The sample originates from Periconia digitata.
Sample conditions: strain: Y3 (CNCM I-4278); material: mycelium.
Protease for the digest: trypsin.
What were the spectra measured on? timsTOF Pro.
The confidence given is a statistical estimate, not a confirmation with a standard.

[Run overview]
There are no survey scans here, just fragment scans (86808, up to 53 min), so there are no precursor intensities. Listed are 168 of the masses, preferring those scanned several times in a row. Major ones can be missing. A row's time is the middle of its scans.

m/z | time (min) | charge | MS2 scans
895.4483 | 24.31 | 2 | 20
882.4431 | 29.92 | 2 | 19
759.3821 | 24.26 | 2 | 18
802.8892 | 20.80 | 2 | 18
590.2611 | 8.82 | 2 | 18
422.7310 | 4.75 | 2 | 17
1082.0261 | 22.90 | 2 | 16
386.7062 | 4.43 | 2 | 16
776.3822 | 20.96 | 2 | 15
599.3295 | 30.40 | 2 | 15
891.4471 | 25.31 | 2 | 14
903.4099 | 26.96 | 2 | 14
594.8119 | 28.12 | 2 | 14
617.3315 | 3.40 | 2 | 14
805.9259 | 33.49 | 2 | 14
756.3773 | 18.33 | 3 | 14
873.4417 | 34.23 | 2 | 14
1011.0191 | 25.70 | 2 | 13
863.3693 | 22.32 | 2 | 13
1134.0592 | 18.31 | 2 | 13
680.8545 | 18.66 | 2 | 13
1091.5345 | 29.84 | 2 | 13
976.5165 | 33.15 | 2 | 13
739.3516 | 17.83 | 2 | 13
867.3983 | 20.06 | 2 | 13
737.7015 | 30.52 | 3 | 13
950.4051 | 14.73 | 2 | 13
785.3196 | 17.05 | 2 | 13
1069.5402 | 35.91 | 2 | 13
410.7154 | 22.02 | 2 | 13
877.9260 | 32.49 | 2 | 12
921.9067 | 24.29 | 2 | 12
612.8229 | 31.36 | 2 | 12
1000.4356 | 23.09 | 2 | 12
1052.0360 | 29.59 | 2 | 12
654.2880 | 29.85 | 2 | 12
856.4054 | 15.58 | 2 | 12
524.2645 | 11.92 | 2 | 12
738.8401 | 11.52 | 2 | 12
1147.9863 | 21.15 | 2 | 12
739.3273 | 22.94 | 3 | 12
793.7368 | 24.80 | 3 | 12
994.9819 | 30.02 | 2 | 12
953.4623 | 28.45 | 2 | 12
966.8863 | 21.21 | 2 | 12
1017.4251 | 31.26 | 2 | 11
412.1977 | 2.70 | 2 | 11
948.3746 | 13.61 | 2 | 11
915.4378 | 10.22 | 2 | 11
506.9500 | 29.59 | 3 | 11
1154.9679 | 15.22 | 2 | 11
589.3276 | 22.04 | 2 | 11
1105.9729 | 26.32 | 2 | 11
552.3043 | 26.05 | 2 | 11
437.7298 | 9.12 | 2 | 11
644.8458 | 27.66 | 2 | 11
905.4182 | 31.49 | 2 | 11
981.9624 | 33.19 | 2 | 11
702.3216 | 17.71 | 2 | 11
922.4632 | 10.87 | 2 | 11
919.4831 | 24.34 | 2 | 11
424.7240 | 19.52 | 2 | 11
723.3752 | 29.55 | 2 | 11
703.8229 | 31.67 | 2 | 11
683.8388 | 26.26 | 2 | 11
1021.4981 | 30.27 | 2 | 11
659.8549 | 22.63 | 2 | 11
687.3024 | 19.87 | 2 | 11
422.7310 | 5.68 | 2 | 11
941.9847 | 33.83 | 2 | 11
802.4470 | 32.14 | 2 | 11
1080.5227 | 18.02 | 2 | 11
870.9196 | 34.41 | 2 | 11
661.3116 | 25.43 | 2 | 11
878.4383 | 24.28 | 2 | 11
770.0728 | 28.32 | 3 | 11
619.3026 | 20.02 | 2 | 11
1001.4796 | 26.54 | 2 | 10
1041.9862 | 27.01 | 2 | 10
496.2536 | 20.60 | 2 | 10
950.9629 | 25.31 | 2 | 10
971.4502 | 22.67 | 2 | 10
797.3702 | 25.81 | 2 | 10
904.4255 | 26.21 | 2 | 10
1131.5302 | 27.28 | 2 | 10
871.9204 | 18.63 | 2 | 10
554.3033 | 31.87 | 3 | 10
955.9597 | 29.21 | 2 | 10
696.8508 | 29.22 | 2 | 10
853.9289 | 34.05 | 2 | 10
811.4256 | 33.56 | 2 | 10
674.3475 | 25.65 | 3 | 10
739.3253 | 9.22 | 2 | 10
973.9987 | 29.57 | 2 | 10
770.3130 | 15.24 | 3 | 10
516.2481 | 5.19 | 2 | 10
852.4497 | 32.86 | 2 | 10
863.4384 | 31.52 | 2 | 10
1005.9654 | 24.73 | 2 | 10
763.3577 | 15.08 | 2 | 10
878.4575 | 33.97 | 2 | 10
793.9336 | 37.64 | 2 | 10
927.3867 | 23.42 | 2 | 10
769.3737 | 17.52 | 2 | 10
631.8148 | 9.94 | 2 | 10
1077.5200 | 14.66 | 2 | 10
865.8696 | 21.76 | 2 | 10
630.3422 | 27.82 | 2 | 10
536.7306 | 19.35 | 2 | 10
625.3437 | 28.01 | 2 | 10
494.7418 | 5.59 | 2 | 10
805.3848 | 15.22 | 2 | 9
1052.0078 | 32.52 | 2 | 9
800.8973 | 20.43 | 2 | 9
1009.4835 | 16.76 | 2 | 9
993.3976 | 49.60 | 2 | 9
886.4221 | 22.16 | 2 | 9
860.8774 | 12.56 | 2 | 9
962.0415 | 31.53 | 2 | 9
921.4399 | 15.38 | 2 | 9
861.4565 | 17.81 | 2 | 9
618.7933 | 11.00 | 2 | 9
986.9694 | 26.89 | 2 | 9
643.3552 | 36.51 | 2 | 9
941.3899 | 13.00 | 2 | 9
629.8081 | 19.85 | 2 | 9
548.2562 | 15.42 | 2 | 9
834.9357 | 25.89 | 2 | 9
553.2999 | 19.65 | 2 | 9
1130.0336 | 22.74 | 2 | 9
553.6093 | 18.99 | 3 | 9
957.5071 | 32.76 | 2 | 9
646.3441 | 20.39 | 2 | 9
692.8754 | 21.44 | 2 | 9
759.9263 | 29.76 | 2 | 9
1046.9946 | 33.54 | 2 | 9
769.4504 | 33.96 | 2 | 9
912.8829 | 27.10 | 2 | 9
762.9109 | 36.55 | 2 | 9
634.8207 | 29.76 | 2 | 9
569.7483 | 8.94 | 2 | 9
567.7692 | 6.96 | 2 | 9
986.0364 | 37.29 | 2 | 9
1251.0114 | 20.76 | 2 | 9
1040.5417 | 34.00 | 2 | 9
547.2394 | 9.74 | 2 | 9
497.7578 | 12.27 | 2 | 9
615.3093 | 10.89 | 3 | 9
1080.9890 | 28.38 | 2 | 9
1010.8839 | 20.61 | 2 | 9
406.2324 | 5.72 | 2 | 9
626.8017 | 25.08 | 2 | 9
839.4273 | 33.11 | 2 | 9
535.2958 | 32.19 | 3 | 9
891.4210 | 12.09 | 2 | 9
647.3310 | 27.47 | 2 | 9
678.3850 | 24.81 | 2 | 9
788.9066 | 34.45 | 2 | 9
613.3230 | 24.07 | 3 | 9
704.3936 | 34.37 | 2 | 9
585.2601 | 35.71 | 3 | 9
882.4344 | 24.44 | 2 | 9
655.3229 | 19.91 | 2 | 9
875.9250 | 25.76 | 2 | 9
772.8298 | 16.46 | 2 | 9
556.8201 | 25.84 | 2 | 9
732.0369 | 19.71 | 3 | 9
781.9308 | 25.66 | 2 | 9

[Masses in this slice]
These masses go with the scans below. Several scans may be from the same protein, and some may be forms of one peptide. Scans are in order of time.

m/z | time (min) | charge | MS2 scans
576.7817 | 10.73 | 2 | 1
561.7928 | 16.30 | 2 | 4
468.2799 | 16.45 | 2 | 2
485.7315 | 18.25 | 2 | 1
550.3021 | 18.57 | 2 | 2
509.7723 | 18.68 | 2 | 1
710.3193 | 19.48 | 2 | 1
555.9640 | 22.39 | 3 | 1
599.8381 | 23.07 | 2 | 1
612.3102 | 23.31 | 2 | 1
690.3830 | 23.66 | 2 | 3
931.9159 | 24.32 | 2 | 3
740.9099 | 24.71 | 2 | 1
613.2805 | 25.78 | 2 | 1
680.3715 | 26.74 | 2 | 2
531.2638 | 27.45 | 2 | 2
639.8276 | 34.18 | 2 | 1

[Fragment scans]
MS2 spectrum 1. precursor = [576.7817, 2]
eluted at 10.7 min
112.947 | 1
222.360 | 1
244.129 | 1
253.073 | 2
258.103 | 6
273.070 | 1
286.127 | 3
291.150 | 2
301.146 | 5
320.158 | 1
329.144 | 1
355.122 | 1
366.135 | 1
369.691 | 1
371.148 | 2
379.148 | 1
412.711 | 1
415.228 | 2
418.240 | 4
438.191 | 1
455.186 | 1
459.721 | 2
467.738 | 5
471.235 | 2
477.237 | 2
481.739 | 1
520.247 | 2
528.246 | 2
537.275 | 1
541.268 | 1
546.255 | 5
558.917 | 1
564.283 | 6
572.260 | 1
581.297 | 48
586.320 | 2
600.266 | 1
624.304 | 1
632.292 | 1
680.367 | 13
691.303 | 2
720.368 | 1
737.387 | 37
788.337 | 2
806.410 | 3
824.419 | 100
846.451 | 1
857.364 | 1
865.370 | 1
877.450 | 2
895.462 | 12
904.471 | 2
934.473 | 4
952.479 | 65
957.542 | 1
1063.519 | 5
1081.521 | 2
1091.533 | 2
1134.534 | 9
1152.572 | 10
Best hit: AEGASGVYATAR
Conf.: 99%
Source protein: Enoyl reductase (ER) domain-containing protein (PDIGIT_LOCUS8246, A0A9W4UG95)
Labelled peaks:
internal SGV	244.129
b3+	258.103
a4+	301.146
internal GVY	320.158
b4+	329.144
y8++	412.711
y4+	418.240
b6-H2O+	455.186
y10-H2O++	467.738
y11++	541.268
y5-NH3+	564.283
b7+	572.260
y5+	581.297
y6+	680.367
y7-NH3+	720.368
y7+	737.387
b9-H2O+	788.337
y8-H2O+	806.410
y8+	824.419
y9-H2O+	877.450
y9+	895.462
y10-H2O+	934.473
y10+	952.479
y11-H2O+	1063.519
y11+	1081.521

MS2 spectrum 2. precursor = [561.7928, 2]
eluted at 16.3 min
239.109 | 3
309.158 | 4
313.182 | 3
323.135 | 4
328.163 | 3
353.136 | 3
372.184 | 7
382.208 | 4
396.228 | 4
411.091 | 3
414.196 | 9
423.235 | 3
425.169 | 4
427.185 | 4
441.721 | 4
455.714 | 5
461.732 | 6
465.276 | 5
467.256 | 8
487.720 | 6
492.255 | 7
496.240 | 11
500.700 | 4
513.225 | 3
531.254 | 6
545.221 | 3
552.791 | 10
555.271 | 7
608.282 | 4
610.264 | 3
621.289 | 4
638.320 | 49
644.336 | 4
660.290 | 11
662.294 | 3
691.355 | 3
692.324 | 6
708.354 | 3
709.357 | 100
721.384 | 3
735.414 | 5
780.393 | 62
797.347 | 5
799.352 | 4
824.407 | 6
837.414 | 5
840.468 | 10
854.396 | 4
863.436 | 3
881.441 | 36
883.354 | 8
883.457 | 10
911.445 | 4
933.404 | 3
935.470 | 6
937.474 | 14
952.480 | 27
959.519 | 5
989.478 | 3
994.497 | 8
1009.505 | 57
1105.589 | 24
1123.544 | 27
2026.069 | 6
Best hit: LGATAAFNTTR
Conf.: 99%
Source protein: Enoyl reductase (ER) domain-containing protein (PDIGIT_LOCUS8246, A0A9W4UG95)
Labelled peaks:
b6-H2O+	467.256
prec-H2O++	552.791
y5-NH3+	621.289
y5+	638.320
y6-NH3+	692.324
y6+	709.357
y7+	780.393
y8-H2O+	863.436
y8+	881.441
y9+	952.480
y10+	1009.505

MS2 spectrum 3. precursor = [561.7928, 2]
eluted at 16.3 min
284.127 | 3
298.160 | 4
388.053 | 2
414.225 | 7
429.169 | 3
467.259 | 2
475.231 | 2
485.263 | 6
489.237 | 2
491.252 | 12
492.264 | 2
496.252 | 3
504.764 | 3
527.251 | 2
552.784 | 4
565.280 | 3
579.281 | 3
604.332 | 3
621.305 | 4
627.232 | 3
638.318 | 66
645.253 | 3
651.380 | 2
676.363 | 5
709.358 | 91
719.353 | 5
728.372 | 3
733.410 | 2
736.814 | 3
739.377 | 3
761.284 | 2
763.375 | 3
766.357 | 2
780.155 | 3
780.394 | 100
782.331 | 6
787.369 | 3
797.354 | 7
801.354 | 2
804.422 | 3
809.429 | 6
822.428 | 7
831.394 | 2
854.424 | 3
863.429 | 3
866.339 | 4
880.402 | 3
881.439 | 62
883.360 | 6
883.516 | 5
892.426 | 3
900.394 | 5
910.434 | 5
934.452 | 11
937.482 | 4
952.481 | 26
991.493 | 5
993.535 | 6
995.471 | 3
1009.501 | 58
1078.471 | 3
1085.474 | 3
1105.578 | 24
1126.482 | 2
The same precursor as scan 2 and at about the same time. Recurring here: scan 2's y5+, y6+, y7+, y8+, y9+ and y10+.
Best hit: LGATAAFNTTR
Conf.: 99%
Source protein: Enoyl reductase (ER) domain-containing protein (PDIGIT_LOCUS8246, A0A9W4UG95)
Labelled peaks:
b5+	414.225
b6-H2O+	467.259
b6+	485.263
y4+	491.252
y10-H2O++	496.252
prec-H2O++	552.784
y5-NH3+	621.305
y5+	638.318
y6+	709.358
b8-H2O+	728.372
y7-NH3+	763.375
y7+	780.394
y8-H2O+	863.429
y8+	881.439
y9-H2O+	934.452
y9+	952.481
y10-H2O+	991.493
y10+	1009.501

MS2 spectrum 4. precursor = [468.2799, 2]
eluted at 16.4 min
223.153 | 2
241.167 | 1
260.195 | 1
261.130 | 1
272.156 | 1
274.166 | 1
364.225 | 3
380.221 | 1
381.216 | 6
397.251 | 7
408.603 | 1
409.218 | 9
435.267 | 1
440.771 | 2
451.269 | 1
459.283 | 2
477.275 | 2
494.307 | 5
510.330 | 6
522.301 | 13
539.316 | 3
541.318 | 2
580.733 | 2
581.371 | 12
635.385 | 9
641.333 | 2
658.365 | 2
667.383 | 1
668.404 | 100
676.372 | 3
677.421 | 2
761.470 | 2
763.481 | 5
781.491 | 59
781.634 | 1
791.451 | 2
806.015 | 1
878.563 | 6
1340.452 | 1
Best hit: GPISALHIK
Conf.: 99%
Source protein: Enoyl reductase (ER) domain-containing protein (PDIGIT_LOCUS8246, A0A9W4UG95)
Labelled peaks:
y2+	260.195
internal ISA	272.156
y3-NH3+	380.221
y3+	397.251
internal SALH	409.218
internal ALHI	435.267
prec-H2O++	459.283
y4+	510.330
b6+	539.316
y5+	581.371
b7-H2O+	658.365
y6+	668.404
b7+	676.372
y7-H2O+	763.481
y7+	781.491

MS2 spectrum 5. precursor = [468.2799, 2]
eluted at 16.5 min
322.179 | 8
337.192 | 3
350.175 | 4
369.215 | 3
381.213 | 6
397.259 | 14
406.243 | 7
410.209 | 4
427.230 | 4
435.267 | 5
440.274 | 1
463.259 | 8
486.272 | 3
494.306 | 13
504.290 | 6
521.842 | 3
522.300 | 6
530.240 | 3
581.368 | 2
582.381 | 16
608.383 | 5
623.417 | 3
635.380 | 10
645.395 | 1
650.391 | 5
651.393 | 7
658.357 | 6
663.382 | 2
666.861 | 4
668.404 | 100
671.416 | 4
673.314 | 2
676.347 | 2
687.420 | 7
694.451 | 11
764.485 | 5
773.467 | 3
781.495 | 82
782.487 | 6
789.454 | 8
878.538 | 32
The same precursor as scan 4 and at about the same time. The peaks in common include that scan's y3+, y5+, y6+ and y7+.
Best hit: GPISALHIK
Conf.: 99%
Source protein: Enoyl reductase (ER) domain-containing protein (PDIGIT_LOCUS8246, A0A9W4UG95)
Labelled peaks:
b4-H2O+	337.192
y3+	397.259
internal ALHI	435.267
y5+	581.368
y6-H2O+	650.391
y6-NH3+	651.393
b7-H2O+	658.357
y6+	668.404
y7+	781.495
b8+	789.454
y8+	878.538

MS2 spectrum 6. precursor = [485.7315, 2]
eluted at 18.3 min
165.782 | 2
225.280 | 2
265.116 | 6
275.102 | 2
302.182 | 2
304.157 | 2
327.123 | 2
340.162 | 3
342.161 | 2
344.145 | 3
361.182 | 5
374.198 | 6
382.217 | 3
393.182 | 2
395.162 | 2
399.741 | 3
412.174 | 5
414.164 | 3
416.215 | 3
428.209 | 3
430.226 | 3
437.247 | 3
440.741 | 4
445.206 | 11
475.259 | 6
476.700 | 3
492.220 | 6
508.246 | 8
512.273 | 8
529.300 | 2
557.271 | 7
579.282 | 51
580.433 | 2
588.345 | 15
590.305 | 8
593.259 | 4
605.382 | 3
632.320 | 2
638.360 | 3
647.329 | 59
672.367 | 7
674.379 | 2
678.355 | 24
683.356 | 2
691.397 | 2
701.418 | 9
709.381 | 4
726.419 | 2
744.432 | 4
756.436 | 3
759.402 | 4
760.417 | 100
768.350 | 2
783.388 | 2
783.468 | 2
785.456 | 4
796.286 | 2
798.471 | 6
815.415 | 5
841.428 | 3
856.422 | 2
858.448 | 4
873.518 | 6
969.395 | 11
Best hit: EYVAFGER
Conf.: 99%
Source protein: Phospholipase D1 (PDIGIT_LOCUS15650, A0A9W4USV8)
Labelled peaks:
a2+	265.116
b2-H2O+	275.102
y2+	304.157
y3+	361.182
b4-H2O+	445.206
y4+	508.246
y5+	579.282
y6+	678.355
y7+	841.428

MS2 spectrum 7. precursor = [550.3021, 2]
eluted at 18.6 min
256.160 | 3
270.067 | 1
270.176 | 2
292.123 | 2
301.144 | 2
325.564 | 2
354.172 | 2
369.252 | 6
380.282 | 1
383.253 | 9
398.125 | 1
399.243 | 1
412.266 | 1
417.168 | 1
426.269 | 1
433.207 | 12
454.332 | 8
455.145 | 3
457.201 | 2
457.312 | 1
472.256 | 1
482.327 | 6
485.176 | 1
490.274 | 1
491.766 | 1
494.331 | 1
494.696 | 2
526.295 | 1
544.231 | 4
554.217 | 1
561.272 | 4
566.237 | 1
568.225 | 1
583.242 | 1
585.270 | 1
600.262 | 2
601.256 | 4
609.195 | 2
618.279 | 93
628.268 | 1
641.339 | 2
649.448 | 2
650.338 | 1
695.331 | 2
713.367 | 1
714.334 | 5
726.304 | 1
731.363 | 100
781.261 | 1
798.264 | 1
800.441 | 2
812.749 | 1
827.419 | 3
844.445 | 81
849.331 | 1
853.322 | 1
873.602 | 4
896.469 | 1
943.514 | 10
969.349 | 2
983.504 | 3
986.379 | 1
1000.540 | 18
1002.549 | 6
Best hit: VGVLLGQNDGK
Conf.: 99%
Source protein: MPN domain-containing protein (PDIGIT_LOCUS3949, A0A9W4XGL0)
Labelled peaks:
b3+	256.160
y3-H2O+	301.144
b4+	369.252
y4+	433.207
a5+	454.332
y9++	472.256
b5+	482.327
y10-H2O++	491.766
y5-NH3+	544.231
y5+	561.272
y6-H2O+	600.262
y6-NH3+	601.256
y6+	618.279
y7-H2O+	713.367
y7-NH3+	714.334
y7+	731.363
y8-NH3+	827.419
y8+	844.445
b9+	896.469
y9+	943.514
y10-NH3+	983.504
y10+	1000.540

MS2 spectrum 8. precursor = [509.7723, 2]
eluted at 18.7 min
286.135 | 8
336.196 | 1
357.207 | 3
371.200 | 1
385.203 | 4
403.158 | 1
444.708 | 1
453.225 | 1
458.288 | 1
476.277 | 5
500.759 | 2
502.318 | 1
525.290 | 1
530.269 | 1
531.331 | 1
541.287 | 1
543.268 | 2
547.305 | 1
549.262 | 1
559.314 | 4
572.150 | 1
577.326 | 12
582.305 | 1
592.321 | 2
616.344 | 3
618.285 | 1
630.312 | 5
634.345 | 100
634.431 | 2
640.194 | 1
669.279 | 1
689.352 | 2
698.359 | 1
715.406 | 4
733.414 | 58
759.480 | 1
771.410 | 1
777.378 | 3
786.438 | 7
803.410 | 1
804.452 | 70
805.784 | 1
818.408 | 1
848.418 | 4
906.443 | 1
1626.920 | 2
Best hit: DVAVGTLSTR
Conf.: 99%
Source protein: MPN domain-containing protein (PDIGIT_LOCUS3949, A0A9W4XGL0)
Labelled peaks:
b3+	286.135
a4+	357.207
b4+	385.203
y4+	476.277
prec-H2O++	500.759
b6+	543.268
y5-H2O+	559.314
y5+	577.326
y6-H2O+	616.344
y6+	634.345
y7-H2O+	715.406
y7+	733.414
y8-H2O+	786.438
y8+	804.452

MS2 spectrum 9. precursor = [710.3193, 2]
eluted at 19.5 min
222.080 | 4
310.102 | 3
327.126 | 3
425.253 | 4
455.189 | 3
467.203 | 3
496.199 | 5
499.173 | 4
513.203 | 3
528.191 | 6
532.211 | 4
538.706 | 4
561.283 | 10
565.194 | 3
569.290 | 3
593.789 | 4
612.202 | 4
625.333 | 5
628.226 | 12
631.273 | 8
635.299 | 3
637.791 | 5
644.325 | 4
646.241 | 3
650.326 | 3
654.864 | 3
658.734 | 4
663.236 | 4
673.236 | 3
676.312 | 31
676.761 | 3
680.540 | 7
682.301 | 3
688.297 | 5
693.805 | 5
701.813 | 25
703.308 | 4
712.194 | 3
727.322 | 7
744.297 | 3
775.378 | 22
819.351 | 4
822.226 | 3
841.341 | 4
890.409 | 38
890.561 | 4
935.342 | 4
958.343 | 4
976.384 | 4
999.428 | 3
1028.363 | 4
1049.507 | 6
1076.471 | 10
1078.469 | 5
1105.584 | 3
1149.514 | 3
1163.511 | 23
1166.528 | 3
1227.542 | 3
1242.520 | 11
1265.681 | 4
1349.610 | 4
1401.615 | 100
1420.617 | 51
Best hit: QQSWDVDEEGVK
Conf.: 99%
Source protein: Phospholipase D1 (PDIGIT_LOCUS15650, A0A9W4USV8)
Labelled peaks:
b3-NH3+	327.126
b4-NH3+	513.203
y5+	561.283
b5-NH3+	628.226
y6+	676.312
prec-NH3++	701.813
y7+	775.378
b7-H2O+	841.341
y8+	890.409
y9+	1076.471
y10+	1163.511

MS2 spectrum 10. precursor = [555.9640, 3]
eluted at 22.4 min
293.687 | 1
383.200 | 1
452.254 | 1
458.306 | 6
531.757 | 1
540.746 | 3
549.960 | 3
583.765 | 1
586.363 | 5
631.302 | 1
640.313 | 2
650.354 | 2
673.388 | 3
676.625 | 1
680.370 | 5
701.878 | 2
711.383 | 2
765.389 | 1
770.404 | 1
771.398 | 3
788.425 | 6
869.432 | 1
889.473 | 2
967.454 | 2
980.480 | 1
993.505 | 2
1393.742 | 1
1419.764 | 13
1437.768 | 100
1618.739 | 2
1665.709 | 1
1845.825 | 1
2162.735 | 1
Best hit: DIPRPTPTDSQALVR
Conf.: 99%
Source protein: Enoyl reductase (ER) domain-containing protein (PDIGIT_LOCUS8246, A0A9W4UG95)
Labelled peaks:
y5++	293.687
y4+	458.306
b10-H2O++	531.757
prec-H2O+++	549.960
y5+	586.363
b12-H2O++	631.302
b12++	640.313
y6+	673.388
b6+	680.370
y7-H2O+	770.404
y7-NH3+	771.398
y7+	788.425
y8+	889.473
b9+	993.505
y13-H2O+	1419.764
y13+	1437.768

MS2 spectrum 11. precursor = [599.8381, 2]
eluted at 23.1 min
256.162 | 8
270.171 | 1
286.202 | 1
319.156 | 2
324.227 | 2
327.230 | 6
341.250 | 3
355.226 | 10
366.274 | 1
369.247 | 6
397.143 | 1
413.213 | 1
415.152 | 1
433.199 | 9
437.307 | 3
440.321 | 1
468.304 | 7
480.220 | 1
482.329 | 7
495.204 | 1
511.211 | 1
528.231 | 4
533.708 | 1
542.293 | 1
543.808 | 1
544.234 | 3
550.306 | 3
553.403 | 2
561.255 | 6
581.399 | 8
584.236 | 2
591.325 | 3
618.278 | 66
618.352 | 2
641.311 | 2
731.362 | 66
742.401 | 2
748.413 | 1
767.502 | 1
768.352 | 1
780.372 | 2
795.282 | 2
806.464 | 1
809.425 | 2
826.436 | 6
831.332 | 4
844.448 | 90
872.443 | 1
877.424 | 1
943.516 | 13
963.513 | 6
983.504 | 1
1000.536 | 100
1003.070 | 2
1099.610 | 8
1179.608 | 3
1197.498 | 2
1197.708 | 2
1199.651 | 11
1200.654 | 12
Against scan 7, this peptide measures about 99.07 Da heavier. Recurring here: scan 7's y4+, y6+, y7+, y8+, y9+ and y10+. Moved by the same mass: that scan's b3+ to 355.226 (b4+ here), b5+ to 581.399 (b6+ here).
Best hit: VVGVLLGQNDGK
Conf.: 99%
Source protein: MPN domain-containing protein (PDIGIT_LOCUS3949, A0A9W4XGL0)
Labelled peaks:
b3+	256.162
y3+	319.156
b4+	355.226
internal VGVL	369.247
internal LGQN	413.213
internal GQND	415.152
y4+	433.199
y5-NH3+	544.234
y11++	550.306
a6+	553.403
y5+	561.255
b6+	581.399
prec-NH3++	591.325
y6+	618.278
y7+	731.362
y8-H2O+	826.436
y8+	844.448
y9+	943.516
y10-NH3+	983.504
y10+	1000.536
y11+	1099.610

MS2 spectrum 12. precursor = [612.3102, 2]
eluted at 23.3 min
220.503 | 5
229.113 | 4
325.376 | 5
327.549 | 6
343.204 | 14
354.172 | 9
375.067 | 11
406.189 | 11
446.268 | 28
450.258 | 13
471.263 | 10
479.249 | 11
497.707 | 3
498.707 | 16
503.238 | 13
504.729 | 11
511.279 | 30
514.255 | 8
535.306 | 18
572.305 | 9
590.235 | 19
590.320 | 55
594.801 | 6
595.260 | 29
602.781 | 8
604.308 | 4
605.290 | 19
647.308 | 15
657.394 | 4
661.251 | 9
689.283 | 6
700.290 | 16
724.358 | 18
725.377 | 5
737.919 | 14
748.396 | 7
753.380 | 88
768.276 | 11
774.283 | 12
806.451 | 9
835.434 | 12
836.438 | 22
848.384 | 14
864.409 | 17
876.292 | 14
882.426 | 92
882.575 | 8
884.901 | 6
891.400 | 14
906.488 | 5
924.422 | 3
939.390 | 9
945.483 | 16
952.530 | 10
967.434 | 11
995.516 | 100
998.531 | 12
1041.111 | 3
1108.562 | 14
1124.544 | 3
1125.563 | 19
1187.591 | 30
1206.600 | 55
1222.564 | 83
Best hit: VELEYGSGLTR
Conf.: 99%
Source protein: Phospholipase D1 (PDIGIT_LOCUS15650, A0A9W4USV8)
Labelled peaks:
b2+	229.113
y4+	446.268
y6-H2O+	572.305
y6+	590.320
y7+	753.380
y8-H2O+	864.409
y8+	882.426
y9+	995.516
y10+	1124.544

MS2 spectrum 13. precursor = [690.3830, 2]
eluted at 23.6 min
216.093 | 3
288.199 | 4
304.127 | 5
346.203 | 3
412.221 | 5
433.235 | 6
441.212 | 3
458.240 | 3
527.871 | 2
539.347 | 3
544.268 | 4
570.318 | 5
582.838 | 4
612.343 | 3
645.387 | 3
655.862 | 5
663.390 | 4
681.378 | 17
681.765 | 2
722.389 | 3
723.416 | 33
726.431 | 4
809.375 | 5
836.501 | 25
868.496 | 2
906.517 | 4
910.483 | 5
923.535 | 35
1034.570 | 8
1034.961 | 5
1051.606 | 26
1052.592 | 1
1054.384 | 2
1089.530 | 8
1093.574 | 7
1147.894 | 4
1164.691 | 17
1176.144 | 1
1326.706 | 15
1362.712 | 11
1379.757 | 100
Best hit: SQLQSLQGLHLR
Conf.: 99%
Source protein: MPN domain-containing protein (PDIGIT_LOCUS3949, A0A9W4XGL0)
Labelled peaks:
b2+	216.093
y2+	288.199
b5+	544.268
y10++	582.838
prec-H2O++	681.378
y6+	723.416
y7+	836.501
y8-NH3+	906.517
y8+	923.535
y9-NH3+	1034.570
y9+	1051.606
y10+	1164.691
prec+	1379.757

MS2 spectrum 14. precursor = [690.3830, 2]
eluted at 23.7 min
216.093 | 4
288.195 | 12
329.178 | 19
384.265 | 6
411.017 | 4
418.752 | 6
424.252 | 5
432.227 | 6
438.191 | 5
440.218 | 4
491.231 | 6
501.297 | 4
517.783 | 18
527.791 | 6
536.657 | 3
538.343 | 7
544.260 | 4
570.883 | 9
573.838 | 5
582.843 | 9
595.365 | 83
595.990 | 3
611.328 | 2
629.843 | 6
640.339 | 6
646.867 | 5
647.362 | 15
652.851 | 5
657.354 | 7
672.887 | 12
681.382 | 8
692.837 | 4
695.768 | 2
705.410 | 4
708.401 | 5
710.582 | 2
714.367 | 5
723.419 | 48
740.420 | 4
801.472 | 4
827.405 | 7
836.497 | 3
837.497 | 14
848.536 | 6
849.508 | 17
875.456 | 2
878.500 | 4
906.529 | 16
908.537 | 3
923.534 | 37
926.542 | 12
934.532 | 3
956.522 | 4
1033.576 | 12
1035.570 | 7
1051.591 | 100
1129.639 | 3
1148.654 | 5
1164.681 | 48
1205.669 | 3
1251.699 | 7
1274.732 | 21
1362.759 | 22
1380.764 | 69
The same precursor as scan 13 and at about the same time. Shared peaks include scan 13's b5+, y2+, y6+, y7+, y8+, y9+, y10+ and y10++.
Best hit: SQLQSLQGLHLR
Conf.: 99%
Source protein: MPN domain-containing protein (PDIGIT_LOCUS3949, A0A9W4XGL0)
Labelled peaks:
b2+	216.093
y2+	288.195
b3+	329.178
y7++	418.752
b4-NH3+	440.218
y9-NH3++	517.783
y4+	538.343
b5+	544.260
y10-H2O++	573.838
y10++	582.843
y5+	595.365
b6-NH3+	640.339
y11++	646.867
b6+	657.354
prec-H2O++	681.382
y6+	723.419
y7+	836.497
y8-NH3+	906.529
y8+	923.534
y9-H2O+	1033.576
y9+	1051.591
y10+	1164.681
b11+	1205.669
y11-H2O+	1274.732

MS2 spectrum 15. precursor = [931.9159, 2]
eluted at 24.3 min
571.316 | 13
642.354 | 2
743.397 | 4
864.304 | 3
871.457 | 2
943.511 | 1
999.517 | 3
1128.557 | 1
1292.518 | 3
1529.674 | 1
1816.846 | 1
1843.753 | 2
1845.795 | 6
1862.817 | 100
Best hit: WFDDGNEGAQTAPTTPR
Conf.: 90%
Source protein: Phospholipase D1 (PDIGIT_LOCUS15650, A0A9W4USV8)
Labelled peaks:
y5+	571.316
y6+	642.354
y7+	743.397
b7+	864.304
y8+	871.457
y10+	999.517
y11+	1128.557
b12+	1292.518
y15+	1529.674
prec+	1862.817

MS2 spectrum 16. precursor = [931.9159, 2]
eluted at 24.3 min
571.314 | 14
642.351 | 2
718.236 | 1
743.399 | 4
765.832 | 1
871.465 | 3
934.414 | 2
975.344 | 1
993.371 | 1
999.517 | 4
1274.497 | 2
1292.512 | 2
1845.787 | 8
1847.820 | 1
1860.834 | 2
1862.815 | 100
The same precursor as scan 15 and at about the same time. Shared peaks include scan 15's b12+, y5+, y6+, y7+, y8+ and y10+.
Best hit: WFDDGNEGAQTAPTTPR
Conf.: 90%
Source protein: Phospholipase D1 (PDIGIT_LOCUS15650, A0A9W4USV8)
Labelled peaks:
y5+	571.314
y6+	642.351
b6-NH3+	718.236
y7+	743.399
y8+	871.465
b9-NH3+	975.344
y10+	999.517
b12-H2O+	1274.497
b12+	1292.512
prec+	1862.815

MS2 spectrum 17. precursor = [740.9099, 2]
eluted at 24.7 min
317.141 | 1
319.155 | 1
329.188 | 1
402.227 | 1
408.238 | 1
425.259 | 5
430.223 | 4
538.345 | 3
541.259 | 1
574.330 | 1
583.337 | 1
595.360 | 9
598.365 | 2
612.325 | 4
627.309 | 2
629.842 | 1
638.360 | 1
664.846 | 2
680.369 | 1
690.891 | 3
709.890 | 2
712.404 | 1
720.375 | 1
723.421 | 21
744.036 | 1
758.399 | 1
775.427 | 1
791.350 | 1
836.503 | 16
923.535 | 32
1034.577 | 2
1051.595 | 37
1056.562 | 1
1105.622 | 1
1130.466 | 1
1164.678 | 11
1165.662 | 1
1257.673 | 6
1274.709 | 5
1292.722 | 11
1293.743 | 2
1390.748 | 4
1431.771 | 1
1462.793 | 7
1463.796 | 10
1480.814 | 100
Compared with scan 13, the neutral mass is about 101.05 Da heavier. Recurring here: scan 13's y6+, y7+, y8+, y9+ and y10+. Moved by the same mass: that scan's b2+ to 317.141 (b3+ here).
Best hit: TSQLQSLQGLHLR
Conf.: 99%
Source protein: MPN domain-containing protein (PDIGIT_LOCUS3949, A0A9W4XGL0)
Labelled peaks:
b3+	317.141
y3+	425.259
b4+	430.223
y4+	538.345
b5-NH3+	541.259
y10-NH3++	574.330
y5+	595.360
b6-H2O+	627.309
y11-NH3++	638.360
y6+	723.421
b7+	758.399
y7+	836.503
y8+	923.535
y9-NH3+	1034.577
y9+	1051.595
b10+	1056.562
y10+	1164.678
y11+	1292.722
prec+	1480.814

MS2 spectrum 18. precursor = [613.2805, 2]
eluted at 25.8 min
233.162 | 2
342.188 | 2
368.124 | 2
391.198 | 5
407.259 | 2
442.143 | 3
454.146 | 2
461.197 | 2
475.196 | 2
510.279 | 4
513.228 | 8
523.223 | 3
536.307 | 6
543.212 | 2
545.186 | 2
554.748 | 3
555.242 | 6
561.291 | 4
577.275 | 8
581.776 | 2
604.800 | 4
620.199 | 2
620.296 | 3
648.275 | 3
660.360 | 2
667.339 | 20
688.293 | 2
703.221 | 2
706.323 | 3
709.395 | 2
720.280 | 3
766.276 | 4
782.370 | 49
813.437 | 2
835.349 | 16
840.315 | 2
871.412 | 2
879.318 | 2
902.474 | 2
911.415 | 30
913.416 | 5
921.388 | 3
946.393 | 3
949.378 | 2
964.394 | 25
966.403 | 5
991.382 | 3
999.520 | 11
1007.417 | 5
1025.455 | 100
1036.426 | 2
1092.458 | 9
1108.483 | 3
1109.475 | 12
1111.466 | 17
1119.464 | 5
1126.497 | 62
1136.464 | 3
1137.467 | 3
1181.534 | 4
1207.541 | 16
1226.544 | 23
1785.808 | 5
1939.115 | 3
Best hit: IFEEEWESR as its M+1 isotope
Conf.: 99%
Source protein: Phospholipase D1 (PDIGIT_LOCUS15650, A0A9W4USV8)
Labelled peaks:
a2+	233.162
y3+	391.198
y4+	577.275
b5+	648.275
y5-H2O+	688.293
y5+	706.323
y6+	835.349
y7-H2O+	946.393
y7+	964.394
y8+	1111.466

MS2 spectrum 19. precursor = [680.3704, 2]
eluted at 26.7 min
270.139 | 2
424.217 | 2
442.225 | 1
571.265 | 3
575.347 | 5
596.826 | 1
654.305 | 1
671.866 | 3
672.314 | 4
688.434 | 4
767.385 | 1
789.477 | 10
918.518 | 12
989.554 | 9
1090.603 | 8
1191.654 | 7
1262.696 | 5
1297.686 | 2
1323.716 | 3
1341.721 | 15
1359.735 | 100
Best hit: PATTAETLSLVTR
Conf.: 99%
Source protein: MPN domain-containing protein (PDIGIT_LOCUS3949, A0A9W4XGL0)
Labelled peaks:
b5-H2O+	424.217
b5+	442.225
b6+	571.265
y5+	575.347
b7-H2O+	654.305
prec-NH3++	671.866
b7+	672.314
y6+	688.434
b8-H2O+	767.385
y7+	789.477
y8+	918.518
y9+	989.554
y10+	1090.603
y11+	1191.654
y12+	1262.696
prec+	1359.735

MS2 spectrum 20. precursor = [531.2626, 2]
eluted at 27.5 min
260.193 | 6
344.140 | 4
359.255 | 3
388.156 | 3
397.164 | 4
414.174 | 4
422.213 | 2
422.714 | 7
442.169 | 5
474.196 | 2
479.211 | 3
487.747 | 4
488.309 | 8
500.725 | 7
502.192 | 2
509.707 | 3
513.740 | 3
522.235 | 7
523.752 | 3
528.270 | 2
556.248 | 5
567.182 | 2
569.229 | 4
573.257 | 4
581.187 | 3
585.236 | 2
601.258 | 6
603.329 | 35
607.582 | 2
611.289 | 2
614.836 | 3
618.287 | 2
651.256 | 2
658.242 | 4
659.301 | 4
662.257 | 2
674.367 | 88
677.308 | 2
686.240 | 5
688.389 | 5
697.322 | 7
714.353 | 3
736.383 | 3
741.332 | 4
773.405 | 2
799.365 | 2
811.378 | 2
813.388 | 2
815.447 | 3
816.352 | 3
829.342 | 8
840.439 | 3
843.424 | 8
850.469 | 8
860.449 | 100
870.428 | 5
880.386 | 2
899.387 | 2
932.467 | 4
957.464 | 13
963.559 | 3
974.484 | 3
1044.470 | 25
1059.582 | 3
Best hit: SNWADEVLK
Conf.: 99%
Source protein: Enoyl reductase (ER) domain-containing protein (PDIGIT_LOCUS8246, A0A9W4UG95)
Labelled peaks:
y2+	260.193
internal DEV	344.140
y3+	359.255
b3+	388.156
y7-NH3++	422.213
b4-NH3+	442.169
y8++	487.747
y4+	488.309
internal WADE	502.192
y5+	603.329
y6+	674.367
b6-NH3+	686.240
y7-NH3+	843.424
y7+	860.449
y8-NH3+	957.464
y8+	974.484

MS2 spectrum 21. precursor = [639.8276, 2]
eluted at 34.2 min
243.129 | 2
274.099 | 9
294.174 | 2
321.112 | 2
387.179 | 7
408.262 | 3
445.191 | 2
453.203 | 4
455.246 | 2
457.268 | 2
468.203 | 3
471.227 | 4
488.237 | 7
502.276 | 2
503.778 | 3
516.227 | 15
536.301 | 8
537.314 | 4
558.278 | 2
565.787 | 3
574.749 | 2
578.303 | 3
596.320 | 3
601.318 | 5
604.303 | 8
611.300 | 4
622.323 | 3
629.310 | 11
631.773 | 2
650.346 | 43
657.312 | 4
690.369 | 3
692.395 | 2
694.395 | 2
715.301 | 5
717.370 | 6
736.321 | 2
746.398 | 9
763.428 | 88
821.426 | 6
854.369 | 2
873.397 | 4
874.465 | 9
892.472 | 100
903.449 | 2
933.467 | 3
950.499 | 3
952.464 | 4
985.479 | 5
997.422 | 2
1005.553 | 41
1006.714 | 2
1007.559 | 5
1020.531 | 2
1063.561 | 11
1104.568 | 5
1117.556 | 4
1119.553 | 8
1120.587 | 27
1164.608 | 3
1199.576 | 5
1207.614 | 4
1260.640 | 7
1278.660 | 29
Best hit: ASDLEINELFK
Conf.: 99%
Source protein: MPN domain-containing protein (PDIGIT_LOCUS3949, A0A9W4XGL0)
Labelled peaks:
b3+	274.099
internal SDLE	445.191
b5+	516.227
y4+	536.301
a6+	601.318
y10++	604.303
b6-H2O+	611.300
b6+	629.310
y5+	650.346
y6-NH3+	746.398
y6+	763.428
y7-H2O+	874.465
y7+	892.472
b9+	985.479
y8+	1005.553
y9+	1120.587
y10+	1207.614

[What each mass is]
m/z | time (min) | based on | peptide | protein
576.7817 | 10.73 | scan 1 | AEGASGVYATAR | Enoyl reductase (ER) domain-containing protein (A0A9W4UG95)
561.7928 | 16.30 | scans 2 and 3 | LGATAAFNTTR | Enoyl reductase (ER) domain-containing protein (A0A9W4UG95)
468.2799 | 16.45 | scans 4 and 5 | GPISALHIK | Enoyl reductase (ER) domain-containing protein (A0A9W4UG95)
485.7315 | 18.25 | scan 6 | EYVAFGER | Phospholipase D1 (A0A9W4USV8)
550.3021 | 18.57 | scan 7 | VGVLLGQNDGK | MPN domain-containing protein (A0A9W4XGL0)
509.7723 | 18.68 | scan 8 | DVAVGTLSTR | MPN domain-containing protein (A0A9W4XGL0)
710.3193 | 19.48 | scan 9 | QQSWDVDEEGVK | Phospholipase D1 (A0A9W4USV8)
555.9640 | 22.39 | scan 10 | DIPRPTPTDSQALVR | Enoyl reductase (ER) domain-containing protein (A0A9W4UG95)
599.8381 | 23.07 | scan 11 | VVGVLLGQNDGK | MPN domain-containing protein (A0A9W4XGL0)
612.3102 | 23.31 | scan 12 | VELEYGSGLTR | Phospholipase D1 (A0A9W4USV8)
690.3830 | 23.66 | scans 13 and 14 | SQLQSLQGLHLR | MPN domain-containing protein (A0A9W4XGL0)
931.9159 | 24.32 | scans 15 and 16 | WFDDGNEGAQTAPTTPR | Phospholipase D1 (A0A9W4USV8)
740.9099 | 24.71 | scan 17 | TSQLQSLQGLHLR | MPN domain-containing protein (A0A9W4XGL0)
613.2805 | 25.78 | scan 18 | IFEEEWESR as its M+1 isotope | Phospholipase D1 (A0A9W4USV8)
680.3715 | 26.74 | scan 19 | PATTAETLSLVTR | MPN domain-containing protein (A0A9W4XGL0)
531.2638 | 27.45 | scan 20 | SNWADEVLK | Enoyl reductase (ER) domain-containing protein (A0A9W4UG95)
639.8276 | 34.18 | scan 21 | ASDLEINELFK | MPN domain-containing protein (A0A9W4XGL0)

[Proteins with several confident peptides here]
- Scans 1, 2, 3, 4, 5, 10 and 20: 5 peptides of Enoyl reductase (ER) domain-containing protein (PDIGIT_LOCUS8246, A0A9W4UG95). These scans cover residues 15-38, 170-181 and 193-212 of its 338 residues.
- Scans 6, 9, 12, 15, 16 and 18: 5 peptides of Phospholipase D1 (PDIGIT_LOCUS15650, A0A9W4USV8). These scans cover residues 161-172, 265-281, 506-516, 1367-1375 and 1648-1655 of its 1905 residues.
- Scans 7, 8, 11, 13, 14, 17, 19 and 21: 7 peptides of MPN domain-containing protein (PDIGIT_LOCUS3949, A0A9W4XGL0). These scans cover residues 2-14, 41-52, 109-119, 187-196 and 198-210 of its 359 residues.